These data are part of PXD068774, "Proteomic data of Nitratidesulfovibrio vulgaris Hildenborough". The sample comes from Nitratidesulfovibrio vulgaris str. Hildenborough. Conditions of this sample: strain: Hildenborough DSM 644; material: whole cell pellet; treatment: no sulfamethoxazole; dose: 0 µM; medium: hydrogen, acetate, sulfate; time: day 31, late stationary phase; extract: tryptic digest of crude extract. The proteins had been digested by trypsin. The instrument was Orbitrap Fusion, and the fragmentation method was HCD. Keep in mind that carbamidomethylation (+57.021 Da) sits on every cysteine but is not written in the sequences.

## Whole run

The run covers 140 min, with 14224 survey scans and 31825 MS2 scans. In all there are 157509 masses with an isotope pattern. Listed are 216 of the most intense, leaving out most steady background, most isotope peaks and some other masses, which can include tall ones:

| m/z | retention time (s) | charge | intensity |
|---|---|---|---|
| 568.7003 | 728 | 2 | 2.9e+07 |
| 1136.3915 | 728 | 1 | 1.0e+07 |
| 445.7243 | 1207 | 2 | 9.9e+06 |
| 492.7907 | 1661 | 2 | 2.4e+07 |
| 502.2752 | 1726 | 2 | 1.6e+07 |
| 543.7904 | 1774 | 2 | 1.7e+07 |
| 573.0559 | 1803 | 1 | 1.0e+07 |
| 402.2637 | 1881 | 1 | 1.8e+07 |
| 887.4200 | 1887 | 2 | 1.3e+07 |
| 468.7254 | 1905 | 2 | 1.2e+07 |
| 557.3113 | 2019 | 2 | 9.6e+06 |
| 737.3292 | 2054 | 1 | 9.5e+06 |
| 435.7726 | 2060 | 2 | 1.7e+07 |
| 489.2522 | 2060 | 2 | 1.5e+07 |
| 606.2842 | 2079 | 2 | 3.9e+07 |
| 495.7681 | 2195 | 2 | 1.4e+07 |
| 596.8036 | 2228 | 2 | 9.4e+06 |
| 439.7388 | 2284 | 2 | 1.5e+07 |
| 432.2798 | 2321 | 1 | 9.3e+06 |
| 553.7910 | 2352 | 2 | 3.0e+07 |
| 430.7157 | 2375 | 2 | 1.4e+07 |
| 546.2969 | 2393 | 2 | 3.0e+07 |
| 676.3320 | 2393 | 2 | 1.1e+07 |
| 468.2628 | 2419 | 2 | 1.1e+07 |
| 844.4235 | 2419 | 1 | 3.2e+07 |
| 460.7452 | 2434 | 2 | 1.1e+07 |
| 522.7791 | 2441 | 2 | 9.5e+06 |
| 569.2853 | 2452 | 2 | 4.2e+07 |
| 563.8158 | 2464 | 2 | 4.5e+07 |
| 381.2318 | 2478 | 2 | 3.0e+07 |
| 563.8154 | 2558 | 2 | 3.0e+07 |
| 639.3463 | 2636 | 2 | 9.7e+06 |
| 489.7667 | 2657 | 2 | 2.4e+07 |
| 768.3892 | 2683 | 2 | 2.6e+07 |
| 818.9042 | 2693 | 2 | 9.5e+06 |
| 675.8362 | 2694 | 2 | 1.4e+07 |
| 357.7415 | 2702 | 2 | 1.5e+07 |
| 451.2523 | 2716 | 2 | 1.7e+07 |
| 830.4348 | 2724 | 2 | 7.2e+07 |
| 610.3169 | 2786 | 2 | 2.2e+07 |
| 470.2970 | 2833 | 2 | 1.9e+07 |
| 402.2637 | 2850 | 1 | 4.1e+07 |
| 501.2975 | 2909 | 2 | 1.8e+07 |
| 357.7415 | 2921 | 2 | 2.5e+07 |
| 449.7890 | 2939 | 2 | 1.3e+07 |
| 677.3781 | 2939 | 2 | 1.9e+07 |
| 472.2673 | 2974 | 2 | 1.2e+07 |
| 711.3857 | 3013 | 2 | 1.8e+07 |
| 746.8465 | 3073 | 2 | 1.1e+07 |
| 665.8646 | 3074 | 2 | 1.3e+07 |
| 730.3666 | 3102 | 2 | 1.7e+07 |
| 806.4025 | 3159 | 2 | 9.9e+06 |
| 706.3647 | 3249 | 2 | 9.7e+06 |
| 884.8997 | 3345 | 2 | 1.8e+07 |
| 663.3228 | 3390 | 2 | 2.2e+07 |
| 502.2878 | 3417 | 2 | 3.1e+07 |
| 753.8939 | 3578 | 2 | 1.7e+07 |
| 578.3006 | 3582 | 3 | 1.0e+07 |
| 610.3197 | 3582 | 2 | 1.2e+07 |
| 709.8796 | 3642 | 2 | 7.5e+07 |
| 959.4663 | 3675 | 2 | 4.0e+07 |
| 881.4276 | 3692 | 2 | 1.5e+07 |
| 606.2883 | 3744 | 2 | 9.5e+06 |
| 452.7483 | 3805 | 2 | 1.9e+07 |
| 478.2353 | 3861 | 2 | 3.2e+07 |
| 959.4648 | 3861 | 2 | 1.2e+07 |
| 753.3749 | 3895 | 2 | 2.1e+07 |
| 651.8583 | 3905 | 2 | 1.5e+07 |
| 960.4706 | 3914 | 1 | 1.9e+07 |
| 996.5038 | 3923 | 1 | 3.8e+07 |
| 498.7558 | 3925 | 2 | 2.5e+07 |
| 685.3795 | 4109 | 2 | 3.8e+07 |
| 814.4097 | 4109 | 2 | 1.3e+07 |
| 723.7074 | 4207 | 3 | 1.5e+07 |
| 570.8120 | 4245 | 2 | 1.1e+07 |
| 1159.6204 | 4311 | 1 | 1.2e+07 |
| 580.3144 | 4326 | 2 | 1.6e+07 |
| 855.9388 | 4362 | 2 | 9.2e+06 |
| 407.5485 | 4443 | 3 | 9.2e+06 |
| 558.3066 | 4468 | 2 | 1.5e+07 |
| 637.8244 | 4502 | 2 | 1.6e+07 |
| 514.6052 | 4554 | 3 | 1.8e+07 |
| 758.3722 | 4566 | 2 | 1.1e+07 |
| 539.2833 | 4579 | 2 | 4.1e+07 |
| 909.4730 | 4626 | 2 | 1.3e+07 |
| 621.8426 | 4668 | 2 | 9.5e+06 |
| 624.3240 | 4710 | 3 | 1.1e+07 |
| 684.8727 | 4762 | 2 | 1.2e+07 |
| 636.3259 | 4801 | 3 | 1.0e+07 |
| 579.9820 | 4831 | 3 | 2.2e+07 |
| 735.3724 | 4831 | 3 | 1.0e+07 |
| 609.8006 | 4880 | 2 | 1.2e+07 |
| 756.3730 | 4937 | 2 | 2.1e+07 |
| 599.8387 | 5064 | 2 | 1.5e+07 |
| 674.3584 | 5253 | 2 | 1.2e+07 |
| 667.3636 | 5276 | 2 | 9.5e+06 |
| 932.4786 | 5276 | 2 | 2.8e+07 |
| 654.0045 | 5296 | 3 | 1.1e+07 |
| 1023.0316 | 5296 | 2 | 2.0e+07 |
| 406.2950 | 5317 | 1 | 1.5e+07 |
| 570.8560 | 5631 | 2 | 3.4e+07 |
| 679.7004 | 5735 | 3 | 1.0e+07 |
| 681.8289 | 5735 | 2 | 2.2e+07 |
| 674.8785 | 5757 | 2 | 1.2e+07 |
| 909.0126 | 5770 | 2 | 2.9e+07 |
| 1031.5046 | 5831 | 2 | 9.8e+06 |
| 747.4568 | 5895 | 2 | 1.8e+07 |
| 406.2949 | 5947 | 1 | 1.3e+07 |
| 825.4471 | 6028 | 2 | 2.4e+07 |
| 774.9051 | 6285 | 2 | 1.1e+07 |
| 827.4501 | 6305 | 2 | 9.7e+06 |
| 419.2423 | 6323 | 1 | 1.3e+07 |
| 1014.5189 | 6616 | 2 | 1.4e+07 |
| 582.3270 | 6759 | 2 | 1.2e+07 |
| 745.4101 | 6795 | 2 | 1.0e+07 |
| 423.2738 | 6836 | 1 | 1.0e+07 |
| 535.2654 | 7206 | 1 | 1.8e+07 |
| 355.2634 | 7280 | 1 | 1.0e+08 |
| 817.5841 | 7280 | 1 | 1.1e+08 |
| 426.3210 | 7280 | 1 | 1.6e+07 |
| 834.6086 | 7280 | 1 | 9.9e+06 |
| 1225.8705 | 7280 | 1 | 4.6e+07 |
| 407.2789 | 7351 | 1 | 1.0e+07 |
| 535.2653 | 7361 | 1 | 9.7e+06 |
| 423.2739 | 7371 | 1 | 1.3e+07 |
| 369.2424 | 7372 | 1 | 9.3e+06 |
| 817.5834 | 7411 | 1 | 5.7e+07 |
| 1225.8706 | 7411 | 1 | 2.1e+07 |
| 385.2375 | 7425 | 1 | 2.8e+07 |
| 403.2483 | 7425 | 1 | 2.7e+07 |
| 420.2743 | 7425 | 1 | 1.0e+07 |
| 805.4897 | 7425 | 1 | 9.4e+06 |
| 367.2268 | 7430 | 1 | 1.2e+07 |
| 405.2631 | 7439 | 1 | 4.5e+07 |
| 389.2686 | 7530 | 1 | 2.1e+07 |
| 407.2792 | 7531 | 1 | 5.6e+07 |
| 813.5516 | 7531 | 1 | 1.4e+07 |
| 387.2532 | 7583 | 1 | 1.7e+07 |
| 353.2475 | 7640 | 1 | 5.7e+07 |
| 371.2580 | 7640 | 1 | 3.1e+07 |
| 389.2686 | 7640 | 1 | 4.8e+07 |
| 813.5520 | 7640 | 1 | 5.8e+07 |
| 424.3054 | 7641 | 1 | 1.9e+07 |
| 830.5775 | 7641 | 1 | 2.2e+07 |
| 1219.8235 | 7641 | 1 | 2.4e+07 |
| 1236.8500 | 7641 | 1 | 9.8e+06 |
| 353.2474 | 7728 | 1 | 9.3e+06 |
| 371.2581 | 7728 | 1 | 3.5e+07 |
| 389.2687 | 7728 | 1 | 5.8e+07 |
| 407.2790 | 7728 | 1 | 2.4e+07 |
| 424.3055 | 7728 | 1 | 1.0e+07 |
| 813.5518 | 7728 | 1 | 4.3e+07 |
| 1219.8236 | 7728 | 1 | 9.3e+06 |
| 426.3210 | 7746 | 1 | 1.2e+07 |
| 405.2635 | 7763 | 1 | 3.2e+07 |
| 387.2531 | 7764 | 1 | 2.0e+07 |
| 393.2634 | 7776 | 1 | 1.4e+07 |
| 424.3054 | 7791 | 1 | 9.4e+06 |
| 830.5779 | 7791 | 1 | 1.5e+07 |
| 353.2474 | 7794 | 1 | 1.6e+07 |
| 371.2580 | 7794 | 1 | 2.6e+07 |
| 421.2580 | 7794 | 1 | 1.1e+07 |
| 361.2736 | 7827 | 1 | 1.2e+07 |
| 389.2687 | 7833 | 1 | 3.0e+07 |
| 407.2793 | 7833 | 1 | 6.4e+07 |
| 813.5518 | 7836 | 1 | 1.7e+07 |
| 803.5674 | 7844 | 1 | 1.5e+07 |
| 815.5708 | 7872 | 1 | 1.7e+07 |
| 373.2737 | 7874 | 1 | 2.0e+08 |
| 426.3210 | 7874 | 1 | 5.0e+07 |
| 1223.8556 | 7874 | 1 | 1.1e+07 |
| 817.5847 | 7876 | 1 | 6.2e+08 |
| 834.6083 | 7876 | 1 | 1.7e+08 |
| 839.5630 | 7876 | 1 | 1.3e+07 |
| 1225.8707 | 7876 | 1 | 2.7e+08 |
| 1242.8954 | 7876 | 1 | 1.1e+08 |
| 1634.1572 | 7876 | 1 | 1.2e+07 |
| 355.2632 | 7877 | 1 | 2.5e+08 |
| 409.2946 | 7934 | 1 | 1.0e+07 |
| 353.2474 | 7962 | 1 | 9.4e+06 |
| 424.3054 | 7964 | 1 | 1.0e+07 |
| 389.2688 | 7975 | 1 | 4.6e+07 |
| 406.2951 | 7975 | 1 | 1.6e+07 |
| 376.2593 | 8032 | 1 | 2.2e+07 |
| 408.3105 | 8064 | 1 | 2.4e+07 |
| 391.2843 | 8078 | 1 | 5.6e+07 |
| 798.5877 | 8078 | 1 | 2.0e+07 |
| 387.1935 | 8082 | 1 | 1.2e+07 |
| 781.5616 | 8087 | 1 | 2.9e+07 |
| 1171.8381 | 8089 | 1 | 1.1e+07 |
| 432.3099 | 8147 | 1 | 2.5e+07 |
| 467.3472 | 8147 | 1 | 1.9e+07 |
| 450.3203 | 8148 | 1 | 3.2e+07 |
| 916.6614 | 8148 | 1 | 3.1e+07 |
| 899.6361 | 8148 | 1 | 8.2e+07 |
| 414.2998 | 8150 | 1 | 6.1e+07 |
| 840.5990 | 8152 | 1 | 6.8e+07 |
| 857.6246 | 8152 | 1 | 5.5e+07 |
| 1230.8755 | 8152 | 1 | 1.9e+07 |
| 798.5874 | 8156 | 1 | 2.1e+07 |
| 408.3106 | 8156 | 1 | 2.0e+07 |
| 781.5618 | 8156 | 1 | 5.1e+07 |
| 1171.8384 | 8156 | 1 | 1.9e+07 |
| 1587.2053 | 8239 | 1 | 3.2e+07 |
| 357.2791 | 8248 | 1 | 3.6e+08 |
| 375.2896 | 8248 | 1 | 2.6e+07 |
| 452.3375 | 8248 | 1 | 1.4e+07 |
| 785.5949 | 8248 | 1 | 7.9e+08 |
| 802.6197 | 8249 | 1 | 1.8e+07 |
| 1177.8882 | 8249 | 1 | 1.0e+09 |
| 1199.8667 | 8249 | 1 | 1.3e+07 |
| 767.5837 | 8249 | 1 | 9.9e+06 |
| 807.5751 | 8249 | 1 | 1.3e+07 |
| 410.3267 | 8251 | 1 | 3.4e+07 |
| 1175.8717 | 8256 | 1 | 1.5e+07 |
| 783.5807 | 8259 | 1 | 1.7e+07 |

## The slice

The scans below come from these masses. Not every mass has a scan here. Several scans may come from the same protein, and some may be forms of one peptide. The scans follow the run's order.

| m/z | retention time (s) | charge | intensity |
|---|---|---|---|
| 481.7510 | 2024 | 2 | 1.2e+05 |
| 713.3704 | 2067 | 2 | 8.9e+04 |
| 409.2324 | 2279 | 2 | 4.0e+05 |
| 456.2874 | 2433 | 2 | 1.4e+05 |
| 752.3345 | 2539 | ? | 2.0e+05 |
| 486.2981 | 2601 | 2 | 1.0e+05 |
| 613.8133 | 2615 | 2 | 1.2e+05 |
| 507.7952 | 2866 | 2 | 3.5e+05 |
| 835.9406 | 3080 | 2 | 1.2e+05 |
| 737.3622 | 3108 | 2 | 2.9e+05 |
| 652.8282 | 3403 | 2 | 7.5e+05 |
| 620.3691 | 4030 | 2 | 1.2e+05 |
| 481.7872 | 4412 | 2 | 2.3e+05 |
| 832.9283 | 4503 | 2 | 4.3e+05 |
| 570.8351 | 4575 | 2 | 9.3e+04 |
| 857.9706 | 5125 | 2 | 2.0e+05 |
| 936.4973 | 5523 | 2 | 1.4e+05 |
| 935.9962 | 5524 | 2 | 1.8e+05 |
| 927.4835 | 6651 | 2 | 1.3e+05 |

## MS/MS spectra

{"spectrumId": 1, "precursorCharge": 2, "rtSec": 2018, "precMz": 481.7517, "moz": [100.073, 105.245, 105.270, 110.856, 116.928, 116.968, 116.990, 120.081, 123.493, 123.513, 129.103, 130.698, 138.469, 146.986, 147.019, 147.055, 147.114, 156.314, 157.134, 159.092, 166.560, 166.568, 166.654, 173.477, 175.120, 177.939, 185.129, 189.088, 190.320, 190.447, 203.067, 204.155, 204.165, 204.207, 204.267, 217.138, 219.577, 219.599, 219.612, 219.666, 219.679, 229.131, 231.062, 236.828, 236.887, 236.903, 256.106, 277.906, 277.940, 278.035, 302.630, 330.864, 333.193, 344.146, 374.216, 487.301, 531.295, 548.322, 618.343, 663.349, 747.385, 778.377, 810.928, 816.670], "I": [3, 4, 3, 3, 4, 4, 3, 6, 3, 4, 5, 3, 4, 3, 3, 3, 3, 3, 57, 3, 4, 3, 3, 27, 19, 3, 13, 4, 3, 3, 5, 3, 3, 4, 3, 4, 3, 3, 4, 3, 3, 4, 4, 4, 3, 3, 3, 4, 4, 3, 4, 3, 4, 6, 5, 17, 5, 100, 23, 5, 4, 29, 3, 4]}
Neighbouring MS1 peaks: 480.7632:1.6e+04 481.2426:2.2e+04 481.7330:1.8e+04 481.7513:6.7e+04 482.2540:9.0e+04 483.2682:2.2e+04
Peak labels:
y_1 175.120
y_4 548.322
y_5 663.349
y_6 778.377
b_2 185.129
y_4-NH3 531.295
a_2 157.134
internal DD-CO 203.067
internal DD 231.062
internal IDD 344.146
Best hit: AIDDPYIR
Confidence: 0.60

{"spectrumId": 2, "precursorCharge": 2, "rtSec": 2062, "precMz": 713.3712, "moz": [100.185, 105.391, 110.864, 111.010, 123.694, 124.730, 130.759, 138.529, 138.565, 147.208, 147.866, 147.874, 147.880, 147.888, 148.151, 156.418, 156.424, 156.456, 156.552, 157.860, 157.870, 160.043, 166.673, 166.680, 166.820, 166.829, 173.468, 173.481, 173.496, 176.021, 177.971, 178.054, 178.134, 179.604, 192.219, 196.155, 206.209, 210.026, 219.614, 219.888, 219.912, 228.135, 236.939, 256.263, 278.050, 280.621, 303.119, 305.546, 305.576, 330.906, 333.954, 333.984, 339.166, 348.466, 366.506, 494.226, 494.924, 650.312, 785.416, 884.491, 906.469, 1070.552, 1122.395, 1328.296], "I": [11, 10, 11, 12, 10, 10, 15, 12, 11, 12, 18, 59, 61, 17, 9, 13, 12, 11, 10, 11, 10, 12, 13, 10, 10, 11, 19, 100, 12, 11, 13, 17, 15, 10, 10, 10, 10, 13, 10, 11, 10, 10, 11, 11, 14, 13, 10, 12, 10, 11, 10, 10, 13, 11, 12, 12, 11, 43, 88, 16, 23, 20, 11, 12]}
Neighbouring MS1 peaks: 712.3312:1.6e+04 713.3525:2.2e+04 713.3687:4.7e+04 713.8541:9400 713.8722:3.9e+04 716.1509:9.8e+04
Peak labels:
y_7 785.416
y_8 884.491
y_10 1070.552
b_2 228.135
b_3-NH3 339.166
Best hit: INQGEVPPLESSR
Confidence: 0.90

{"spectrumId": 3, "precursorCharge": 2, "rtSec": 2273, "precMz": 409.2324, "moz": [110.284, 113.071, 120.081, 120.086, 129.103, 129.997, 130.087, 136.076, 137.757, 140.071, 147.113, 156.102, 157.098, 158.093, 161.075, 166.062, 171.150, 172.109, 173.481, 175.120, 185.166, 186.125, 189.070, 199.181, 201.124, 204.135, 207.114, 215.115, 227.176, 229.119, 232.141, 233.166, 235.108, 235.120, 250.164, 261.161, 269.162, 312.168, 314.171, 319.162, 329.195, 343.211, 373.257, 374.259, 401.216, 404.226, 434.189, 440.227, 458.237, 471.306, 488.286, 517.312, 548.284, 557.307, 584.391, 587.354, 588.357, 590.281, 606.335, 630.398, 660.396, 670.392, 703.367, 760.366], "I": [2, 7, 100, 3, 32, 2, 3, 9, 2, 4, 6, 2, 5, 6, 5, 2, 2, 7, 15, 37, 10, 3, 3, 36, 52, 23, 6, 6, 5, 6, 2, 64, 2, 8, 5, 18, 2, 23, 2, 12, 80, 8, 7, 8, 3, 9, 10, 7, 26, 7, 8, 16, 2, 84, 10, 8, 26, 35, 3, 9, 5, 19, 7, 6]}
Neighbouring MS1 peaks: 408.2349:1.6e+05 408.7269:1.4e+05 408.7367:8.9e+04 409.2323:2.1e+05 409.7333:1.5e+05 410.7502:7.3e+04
Peak labels:
y_1 175.120
y_2 232.141
y_3 329.195
y_4 458.237
y_5 557.307
y_6 670.392
b_2 261.161
y_1-NH3 158.093
y_2-NH3 215.115
y_3-NH3 312.168
y_4-H2O 440.227
a_2 233.166
internal VE-CO 201.124
internal VE 229.119
imm(F) 120.081
Best hit: FLVEPGR
Confidence: 0.99

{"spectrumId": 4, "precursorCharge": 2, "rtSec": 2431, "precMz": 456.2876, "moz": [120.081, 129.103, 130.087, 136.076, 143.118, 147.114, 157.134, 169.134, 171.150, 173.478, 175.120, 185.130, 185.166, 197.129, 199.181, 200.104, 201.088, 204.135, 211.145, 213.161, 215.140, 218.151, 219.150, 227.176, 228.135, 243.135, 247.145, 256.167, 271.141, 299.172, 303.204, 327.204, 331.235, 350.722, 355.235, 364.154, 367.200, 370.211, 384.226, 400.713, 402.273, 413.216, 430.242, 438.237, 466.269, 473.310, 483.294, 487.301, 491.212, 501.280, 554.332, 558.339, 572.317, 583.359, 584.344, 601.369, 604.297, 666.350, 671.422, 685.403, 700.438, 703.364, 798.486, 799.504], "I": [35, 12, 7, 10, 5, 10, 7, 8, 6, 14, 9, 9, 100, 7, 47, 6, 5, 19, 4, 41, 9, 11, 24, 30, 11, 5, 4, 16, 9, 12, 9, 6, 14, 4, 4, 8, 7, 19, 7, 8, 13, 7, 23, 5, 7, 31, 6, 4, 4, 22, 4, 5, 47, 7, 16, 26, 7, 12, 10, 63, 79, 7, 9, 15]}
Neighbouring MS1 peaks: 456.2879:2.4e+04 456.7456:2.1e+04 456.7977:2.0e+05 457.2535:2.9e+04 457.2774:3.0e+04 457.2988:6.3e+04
Peak labels:
y_1 175.120
y_4 430.242
y_5 501.280
y_6 572.317
y_7 685.403
y_8 798.486
b_2 227.176
y_4-NH3 413.216
a_2 199.181
internal LAA 256.167
Best hit: ILLAAPTGR
Confidence: 0.99

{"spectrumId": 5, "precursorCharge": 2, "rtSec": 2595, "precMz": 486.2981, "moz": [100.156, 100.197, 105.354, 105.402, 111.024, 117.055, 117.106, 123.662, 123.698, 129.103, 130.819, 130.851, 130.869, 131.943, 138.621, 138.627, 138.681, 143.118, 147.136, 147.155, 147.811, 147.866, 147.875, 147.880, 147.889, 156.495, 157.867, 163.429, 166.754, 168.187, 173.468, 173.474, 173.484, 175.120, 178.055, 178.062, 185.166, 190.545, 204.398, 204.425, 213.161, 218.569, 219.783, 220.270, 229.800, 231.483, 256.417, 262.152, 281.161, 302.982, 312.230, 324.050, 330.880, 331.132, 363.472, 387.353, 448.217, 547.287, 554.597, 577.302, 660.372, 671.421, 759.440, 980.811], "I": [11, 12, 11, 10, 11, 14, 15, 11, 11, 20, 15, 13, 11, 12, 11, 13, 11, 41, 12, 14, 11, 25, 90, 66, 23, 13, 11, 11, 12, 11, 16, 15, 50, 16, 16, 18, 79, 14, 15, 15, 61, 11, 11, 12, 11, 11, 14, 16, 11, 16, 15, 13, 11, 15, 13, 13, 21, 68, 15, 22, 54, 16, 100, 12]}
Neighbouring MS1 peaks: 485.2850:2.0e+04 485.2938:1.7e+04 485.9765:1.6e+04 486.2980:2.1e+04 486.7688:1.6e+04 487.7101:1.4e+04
Peak labels:
y_1 175.120
y_2 262.152
y_4 448.217
y_5 547.287
y_6 660.372
y_7 759.440
b_2 213.161
b_3 312.230
a_2 185.166
Best hit: LVVLVGESR
Confidence: 0.99

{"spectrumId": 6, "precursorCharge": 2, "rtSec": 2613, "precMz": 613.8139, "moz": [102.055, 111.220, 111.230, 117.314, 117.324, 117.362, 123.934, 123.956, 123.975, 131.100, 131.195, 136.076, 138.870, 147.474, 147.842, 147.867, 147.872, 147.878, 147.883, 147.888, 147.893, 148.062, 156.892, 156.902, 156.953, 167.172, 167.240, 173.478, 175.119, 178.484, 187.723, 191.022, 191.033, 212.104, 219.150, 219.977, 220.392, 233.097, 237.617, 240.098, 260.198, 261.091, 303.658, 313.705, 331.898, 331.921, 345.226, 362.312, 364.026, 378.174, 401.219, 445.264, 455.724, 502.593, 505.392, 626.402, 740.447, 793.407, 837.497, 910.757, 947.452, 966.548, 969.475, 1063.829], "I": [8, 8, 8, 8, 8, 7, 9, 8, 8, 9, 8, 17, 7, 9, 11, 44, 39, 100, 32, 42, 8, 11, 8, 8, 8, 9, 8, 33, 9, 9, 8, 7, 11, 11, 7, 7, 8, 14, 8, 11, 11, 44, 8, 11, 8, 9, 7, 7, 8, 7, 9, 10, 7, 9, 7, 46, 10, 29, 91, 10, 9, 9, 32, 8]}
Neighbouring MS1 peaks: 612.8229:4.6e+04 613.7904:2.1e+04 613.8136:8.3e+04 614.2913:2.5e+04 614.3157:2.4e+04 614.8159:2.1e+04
Peak labels:
y_1 175.119
y_3 345.226
y_6 626.402
y_6(2+) 313.705
y_7 740.447
y_8 837.497
y_9 966.548
b_2 261.091
a_2 233.097
imm(E) 102.055
Best hit: MEEPNPALGLR
Confidence: 0.99

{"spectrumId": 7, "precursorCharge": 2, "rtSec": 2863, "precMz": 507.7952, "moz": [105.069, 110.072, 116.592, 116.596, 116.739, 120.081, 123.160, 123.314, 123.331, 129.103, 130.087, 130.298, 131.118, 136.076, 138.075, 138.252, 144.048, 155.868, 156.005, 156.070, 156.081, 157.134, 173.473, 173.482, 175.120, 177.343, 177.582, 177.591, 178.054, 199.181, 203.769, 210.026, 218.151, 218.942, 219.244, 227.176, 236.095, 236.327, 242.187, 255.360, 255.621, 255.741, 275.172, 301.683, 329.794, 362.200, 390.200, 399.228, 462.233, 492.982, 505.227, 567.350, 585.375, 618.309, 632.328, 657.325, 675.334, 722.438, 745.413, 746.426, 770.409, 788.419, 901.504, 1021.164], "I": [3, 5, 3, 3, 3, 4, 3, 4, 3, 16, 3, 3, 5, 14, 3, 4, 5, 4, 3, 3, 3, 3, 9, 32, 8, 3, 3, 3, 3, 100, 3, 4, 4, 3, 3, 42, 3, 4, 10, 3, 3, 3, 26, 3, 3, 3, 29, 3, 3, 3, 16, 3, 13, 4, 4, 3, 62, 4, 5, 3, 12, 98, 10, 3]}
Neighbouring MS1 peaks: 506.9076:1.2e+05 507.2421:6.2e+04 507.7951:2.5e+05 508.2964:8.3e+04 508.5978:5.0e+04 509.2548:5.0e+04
Peak labels:
y_2 218.151
y_3 275.172
y_8 788.419
y_9 901.504
b_2 227.176
y_1-H2O 129.103
y_1-NH3 130.087
y_8-H2O 770.409
a_2 199.181
Best hit: LIEVEGVGAK
Confidence: 0.55

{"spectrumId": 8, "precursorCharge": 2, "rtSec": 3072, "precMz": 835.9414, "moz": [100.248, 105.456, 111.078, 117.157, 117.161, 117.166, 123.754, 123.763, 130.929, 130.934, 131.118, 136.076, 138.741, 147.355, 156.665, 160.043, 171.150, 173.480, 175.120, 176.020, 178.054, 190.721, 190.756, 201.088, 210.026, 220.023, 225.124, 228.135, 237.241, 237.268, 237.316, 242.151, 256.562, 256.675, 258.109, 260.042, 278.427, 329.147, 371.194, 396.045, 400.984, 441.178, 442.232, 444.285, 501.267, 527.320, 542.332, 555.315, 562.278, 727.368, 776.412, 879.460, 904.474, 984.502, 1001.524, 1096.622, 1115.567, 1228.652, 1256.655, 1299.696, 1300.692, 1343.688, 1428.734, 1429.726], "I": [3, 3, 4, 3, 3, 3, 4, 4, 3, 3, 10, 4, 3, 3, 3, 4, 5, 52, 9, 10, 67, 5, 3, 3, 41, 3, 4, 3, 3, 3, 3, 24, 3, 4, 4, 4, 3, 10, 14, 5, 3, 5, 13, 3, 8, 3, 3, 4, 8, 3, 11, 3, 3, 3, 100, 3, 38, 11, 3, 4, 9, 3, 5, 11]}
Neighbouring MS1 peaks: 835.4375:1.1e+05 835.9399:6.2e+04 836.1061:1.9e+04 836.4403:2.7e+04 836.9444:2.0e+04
Peak labels:
y_1 175.120
y_4 562.278
y_6 776.412
y_7 904.474
y_8 1001.524
y_8(2+) 501.267
y_9 1115.567
y_10 1228.652
y_11 1299.696
y_12 1428.734
b_2 242.151
b_3 371.194
b_4 442.232
b_5 555.315
y_8-NH3 984.502
b_2-NH3 225.124
a_5 527.320
internal EA 201.088
internal LN 228.135
internal QE 258.109
internal QEA 329.147
y_11 isotope 1300.692
y_12 isotope 1429.726
Best hit: LQEALNPQTLCVQR via the M+1 peak
Confidence: 0.99

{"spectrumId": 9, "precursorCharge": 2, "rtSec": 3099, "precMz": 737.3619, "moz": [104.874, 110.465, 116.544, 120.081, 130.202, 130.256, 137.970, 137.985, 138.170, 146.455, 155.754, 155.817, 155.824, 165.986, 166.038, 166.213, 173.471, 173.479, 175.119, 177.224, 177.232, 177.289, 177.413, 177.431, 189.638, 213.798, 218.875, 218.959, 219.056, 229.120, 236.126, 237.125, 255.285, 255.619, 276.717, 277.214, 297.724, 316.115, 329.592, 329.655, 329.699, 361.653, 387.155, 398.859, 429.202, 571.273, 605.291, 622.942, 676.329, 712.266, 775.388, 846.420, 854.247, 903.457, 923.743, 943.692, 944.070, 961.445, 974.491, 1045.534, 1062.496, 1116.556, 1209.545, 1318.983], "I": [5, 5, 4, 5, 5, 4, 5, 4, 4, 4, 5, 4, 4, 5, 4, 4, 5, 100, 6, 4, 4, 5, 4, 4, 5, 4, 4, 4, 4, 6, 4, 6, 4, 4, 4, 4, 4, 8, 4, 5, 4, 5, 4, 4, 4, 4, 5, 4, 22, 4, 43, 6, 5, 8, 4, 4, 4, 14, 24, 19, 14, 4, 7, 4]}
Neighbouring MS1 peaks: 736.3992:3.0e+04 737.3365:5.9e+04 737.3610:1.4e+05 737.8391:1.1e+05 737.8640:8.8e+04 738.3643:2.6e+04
Peak labels:
y_1 175.119
y_5 605.291
y_6 676.329
y_7 775.388
y_8 903.457
y_9 974.491
y_10 1045.534
y_11 1116.556
b_2 229.120
b_4 429.202
b_6 571.273
internal DEA 316.115
internal DEAA 387.155
Best hit: LDEAAAQVASDLDR
Confidence: 0.99

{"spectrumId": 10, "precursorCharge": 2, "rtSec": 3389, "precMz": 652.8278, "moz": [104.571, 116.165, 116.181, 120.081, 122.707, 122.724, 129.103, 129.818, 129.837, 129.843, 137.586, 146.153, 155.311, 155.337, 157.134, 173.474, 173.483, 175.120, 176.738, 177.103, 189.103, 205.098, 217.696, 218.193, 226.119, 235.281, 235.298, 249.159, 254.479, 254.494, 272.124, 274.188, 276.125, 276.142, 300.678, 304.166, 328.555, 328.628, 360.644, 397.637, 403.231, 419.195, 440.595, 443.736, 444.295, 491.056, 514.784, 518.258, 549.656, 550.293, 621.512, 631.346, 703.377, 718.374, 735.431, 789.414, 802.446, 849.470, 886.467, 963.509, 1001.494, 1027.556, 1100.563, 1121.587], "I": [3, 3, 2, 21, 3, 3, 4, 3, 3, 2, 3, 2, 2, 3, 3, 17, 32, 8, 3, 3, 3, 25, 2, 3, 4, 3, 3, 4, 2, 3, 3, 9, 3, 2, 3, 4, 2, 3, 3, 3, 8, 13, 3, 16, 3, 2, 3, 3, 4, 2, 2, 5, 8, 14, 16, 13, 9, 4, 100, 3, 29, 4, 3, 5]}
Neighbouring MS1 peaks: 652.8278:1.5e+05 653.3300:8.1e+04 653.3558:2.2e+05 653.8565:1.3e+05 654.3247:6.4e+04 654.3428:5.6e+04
Peak labels:
y_1 175.120
y_2 274.188
y_3 403.231
y_4 518.258
y_5 631.346
y_6 718.374
y_7 789.414
y_8 886.467
y_8(2+) 443.736
y_9 1001.494
y_10 1100.563
b_2 205.098
b_3 304.166
b_4 419.195
a_2 177.103
internal GVD 272.124
imm(F) 120.081
Best hit: FGVDPASIDEVR
Confidence: 0.99

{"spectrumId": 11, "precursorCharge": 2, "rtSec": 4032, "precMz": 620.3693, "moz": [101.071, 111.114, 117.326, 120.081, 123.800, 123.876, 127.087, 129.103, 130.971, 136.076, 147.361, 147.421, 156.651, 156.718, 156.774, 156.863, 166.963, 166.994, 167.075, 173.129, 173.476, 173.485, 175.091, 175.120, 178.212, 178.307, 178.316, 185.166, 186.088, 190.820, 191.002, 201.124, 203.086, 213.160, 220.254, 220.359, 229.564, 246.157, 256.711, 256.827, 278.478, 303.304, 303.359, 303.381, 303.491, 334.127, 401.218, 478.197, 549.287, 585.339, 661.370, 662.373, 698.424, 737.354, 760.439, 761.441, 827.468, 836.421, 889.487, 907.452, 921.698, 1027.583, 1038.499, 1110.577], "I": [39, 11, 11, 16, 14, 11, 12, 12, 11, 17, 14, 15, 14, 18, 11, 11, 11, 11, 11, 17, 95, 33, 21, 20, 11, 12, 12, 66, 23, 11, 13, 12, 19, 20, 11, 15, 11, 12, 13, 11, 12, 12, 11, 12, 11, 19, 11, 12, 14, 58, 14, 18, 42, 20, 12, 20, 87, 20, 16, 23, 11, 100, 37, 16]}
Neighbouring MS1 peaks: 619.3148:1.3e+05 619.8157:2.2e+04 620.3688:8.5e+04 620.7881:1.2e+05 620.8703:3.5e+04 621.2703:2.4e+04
Peak labels:
y_1 175.120
y_2 246.157
y_5 585.339
y_6 698.424
y_7 827.468
y_9 1027.583
b_2 213.160
a_2 185.166
Best hit: LVTVELPLEAR
Confidence: 0.99

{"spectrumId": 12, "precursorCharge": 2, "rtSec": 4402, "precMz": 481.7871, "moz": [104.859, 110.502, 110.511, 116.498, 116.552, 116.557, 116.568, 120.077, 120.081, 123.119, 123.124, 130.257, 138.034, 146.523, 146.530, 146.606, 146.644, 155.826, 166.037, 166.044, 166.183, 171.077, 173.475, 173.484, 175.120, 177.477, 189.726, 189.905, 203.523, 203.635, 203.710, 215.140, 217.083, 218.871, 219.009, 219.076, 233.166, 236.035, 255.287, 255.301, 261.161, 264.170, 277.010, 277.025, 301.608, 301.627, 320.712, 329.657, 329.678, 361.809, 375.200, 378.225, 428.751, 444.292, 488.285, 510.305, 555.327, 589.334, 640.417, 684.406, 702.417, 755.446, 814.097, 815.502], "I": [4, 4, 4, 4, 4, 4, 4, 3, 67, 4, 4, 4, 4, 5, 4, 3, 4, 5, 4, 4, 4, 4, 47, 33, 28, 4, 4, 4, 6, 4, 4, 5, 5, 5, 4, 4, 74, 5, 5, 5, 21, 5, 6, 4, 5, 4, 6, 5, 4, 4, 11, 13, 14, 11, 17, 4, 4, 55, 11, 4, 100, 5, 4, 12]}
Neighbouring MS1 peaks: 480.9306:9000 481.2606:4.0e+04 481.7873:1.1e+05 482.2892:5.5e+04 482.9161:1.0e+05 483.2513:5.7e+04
Peak labels:
y_1 175.120
y_3 375.200
y_4 488.285
y_5 589.334
y_6 702.417
y_7 815.502
b_2 261.161
y_6-H2O 684.406
a_2 233.166
internal LT 215.140
imm(F) 120.081
Best hit: FLLTLAER
Confidence: 0.99

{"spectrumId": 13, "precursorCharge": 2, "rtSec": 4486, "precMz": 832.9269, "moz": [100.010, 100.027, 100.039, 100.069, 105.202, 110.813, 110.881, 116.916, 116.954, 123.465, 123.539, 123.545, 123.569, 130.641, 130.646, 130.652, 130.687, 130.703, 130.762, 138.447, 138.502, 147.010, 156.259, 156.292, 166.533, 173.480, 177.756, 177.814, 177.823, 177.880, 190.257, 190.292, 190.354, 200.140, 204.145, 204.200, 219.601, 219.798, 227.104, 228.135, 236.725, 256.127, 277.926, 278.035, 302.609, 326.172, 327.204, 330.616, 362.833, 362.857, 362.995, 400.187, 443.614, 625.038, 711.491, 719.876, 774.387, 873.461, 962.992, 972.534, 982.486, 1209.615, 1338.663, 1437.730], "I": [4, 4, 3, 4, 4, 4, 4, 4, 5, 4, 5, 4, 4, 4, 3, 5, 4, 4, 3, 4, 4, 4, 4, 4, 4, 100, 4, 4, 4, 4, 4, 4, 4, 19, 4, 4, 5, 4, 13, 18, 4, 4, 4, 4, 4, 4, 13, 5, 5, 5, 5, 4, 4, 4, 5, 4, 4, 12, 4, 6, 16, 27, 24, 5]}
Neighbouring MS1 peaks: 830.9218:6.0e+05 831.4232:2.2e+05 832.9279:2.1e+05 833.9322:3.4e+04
Peak labels:
y_8 982.486
y_11 1209.615
y_12 1338.663
y_13 1437.730
b_2 228.135
b_3 327.204
a_2 200.140
Best hit: NLVEGGLTTEEYLAR
Confidence: 0.90

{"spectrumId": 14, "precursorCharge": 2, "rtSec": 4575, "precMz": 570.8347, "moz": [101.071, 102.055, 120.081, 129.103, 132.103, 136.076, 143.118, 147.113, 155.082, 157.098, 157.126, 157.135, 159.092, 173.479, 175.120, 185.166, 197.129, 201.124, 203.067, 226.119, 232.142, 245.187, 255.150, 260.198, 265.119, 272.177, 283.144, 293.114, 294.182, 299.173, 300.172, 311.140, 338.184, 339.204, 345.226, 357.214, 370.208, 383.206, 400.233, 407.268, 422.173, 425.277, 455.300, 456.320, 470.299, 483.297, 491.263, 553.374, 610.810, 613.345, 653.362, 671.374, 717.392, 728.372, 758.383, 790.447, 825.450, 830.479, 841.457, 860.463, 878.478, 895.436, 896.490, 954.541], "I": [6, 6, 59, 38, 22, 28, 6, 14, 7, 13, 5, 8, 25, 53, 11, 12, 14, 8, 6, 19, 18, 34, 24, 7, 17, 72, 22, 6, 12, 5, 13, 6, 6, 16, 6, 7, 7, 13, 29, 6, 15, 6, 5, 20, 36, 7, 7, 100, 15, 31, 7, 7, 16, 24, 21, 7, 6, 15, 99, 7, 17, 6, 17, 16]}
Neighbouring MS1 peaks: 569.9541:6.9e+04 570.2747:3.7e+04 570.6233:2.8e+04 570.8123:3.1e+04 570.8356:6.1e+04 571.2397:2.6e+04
Peak labels:
y_1 132.103
y_2 245.187
y_5 470.299
b_4 370.208
b_5 483.297
b_7 671.374
b_9 825.450
b_10 896.490
b_7-H2O 653.362
b_10-H2O 878.478
a_2 157.135
a_5 455.300
imm(Q) 101.071
Best hit: LAQGLSTPGALL
Confidence: 0.90

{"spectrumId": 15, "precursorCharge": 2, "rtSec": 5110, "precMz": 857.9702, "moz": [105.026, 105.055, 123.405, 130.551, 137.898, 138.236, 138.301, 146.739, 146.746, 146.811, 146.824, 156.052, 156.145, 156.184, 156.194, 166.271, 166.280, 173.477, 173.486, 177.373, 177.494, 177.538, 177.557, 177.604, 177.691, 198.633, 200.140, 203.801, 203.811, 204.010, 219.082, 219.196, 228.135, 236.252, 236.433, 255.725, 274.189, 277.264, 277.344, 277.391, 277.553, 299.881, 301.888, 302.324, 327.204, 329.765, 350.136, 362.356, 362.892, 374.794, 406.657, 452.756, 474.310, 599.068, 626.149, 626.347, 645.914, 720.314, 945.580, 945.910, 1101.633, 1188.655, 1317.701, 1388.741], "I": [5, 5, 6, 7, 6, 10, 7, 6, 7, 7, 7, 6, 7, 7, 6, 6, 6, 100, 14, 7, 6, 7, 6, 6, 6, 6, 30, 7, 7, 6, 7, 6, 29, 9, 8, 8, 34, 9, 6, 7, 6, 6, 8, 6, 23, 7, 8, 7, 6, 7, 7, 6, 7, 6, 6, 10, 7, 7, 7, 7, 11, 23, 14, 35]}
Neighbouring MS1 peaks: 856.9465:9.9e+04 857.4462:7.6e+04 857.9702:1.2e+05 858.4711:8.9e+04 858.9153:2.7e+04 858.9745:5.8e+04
Peak labels:
y_2 274.189
y_10 1101.633
y_11 1188.655
y_12 1317.701
y_13 1388.741
b_2 228.135
b_3 327.204
a_2 200.140
Best hit: NLVAESGTNLTILDVR
Confidence: 0.90

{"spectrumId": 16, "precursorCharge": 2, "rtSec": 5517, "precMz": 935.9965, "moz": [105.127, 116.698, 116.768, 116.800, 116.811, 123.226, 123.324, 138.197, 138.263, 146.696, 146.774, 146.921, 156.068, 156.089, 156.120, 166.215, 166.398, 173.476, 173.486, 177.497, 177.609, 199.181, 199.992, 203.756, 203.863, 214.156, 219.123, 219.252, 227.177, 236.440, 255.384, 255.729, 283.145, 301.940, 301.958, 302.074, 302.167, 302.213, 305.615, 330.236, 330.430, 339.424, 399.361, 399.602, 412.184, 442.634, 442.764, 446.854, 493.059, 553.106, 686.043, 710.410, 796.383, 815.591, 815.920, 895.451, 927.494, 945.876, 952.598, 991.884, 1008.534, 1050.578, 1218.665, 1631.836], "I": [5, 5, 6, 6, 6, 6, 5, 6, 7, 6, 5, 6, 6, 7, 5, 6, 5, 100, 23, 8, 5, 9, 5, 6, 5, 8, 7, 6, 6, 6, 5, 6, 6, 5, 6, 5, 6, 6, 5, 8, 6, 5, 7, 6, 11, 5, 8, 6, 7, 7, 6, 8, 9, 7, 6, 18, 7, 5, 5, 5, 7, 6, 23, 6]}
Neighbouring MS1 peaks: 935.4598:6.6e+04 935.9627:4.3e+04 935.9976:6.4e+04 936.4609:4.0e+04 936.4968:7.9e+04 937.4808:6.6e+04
Peak labels:
y_7 796.383
y_8 895.451
y_9 1008.534
y_11 1218.665
a_2 214.156
parent-NH3(2+) 927.494
Best hit: QLPAENPLLVYCAIGGR
Confidence: 0.90

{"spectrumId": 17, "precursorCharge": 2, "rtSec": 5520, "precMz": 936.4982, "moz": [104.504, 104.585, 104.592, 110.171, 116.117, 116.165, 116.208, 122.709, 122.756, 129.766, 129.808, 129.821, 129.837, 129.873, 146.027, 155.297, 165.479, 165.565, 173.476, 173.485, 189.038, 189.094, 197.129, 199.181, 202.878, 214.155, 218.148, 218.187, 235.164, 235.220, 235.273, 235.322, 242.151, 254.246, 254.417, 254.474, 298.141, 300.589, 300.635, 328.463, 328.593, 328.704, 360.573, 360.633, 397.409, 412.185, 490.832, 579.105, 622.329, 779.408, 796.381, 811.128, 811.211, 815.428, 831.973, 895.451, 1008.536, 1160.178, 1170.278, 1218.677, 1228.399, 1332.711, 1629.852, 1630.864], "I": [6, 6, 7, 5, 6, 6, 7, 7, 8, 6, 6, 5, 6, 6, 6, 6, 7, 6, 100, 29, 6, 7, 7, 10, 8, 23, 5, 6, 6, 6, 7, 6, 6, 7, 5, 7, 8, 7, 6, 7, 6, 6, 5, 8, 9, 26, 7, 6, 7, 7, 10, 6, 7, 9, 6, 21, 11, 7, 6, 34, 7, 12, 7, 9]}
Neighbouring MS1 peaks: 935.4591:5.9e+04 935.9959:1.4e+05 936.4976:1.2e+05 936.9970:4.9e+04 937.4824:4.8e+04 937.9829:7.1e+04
Peak labels:
y_7 796.381
y_8 895.451
y_9 1008.536
y_11 1218.677
y_12 1332.711
y_15 1629.852
y_15(2+) 815.428
b_2 242.151
a_2 214.155
internal PAE 298.141
internal PAEN 412.185
y_15 isotope 1630.864
Best hit: QLPAENPLLVYCAIGGR via the M+1 peak
Confidence: 0.85

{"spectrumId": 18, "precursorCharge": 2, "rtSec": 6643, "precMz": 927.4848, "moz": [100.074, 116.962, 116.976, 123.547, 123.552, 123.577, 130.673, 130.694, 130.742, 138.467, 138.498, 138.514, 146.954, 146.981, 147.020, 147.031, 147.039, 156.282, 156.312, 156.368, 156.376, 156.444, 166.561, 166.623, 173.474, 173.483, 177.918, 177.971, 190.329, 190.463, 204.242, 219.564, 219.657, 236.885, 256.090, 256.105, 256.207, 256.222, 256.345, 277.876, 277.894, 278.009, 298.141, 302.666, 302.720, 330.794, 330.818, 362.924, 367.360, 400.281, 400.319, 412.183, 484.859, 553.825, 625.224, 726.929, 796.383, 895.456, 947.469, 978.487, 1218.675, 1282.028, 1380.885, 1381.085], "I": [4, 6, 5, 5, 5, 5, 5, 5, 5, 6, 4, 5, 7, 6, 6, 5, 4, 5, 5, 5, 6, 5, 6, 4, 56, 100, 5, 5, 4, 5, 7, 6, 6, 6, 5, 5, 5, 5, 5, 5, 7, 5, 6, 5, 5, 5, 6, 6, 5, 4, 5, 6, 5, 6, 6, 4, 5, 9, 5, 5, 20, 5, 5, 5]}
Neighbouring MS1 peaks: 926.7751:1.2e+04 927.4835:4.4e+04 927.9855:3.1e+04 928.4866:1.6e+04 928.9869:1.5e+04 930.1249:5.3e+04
Relative to scan 16, this peptide measures about 17.02 Da lighter. Shared peaks include scan 16's y_7, y_8 and y_11.
Peak labels:
y_7 796.383
y_8 895.456
y_11 1218.675
Best hit: (pyro)-QLPAENPLLVYCAIGGR
Confidence: 0.60

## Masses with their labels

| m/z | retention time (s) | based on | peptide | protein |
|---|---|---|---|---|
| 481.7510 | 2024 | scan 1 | AIDDPYIR (uncertain) | ptsI, if the peptide is right |
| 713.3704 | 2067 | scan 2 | INQGEVPPLESSR | Helicase, RecD/TraA family (Q72DN4) |
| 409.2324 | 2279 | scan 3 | FLVEPGR | lysA-2 |
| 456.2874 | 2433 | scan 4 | ILLAAPTGR | Helicase, RecD/TraA family (Q72DN4) |
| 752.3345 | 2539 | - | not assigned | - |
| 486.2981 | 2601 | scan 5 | LVVLVGESR | Helicase, RecD/TraA family (Q72DN4) |
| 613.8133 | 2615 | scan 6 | MEEPNPALGLR | ptsI |
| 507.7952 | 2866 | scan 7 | LIEVEGVGAK (uncertain) | Helicase, RecD/TraA family (Q72DN4), if the peptide is right |
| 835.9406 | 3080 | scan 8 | LQEALNPQTLCVQR via the M+1 peak | Helicase, RecD/TraA family (Q72DN4) |
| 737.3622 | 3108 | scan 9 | LDEAAAQVASDLDR | ptsI |
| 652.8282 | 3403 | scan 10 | FGVDPASIDEVR | lysA-2 |
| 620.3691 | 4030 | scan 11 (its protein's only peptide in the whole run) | LVTVELPLEAR | Rhodanese-like domain protein (Q72EL0) (rests on one peptide) |
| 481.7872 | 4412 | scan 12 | FLLTLAER | lysA-2 |
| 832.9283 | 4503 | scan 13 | NLVEGGLTTEEYLAR | Rhodanese-like domain protein (Q72AL9) |
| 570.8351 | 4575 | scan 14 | LAQGLSTPGALL | Helicase, RecD/TraA family (Q72DN4) |
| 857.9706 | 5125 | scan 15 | NLVAESGTNLTILDVR | Rhodanese-like domain protein (Q72AL9) |
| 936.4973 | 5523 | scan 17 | QLPAENPLLVYCAIGGR via the M+1 peak | Rhodanese-like domain protein (Q72AL9) |
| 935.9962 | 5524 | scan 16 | QLPAENPLLVYCAIGGR | Rhodanese-like domain protein (Q72AL9) |
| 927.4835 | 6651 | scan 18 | (pyro)-QLPAENPLLVYCAIGGR (uncertain) | Rhodanese-like domain protein (Q72AL9), if the peptide is right |

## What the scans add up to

- Scans 2, 4, 5, 8 and 14: 5 peptides of Helicase, RecD/TraA family (DVU_0895, Q72DN4). These scans cover residues 383-391, 510-522, 583-596, 701-709 and 731-742 of its 742 residues. Scan 7 may belong here too.
- Scans 3, 10 and 12: 3 peptides of Diaminopimelate decarboxylase (lysA-2, Q728N7). These scans cover residues 168-179, 212-219 and 271-277 of its 421 residues.
- Scans 6 and 9: 2 peptides of Phosphoenolpyruvate-protein phosphotransferase (ptsI, Q72DV0). These scans cover residues 47-60 and 350-360 of its 590 residues. Scan 1 may belong here too.
- Scans 13, 15, 16 and 17: 3 peptides of Rhodanese-like domain protein (DVU_1973, Q72AL9). These scans cover residues 20-35, 62-78 and 198-212 of its 282 residues. Scan 18 may belong here too.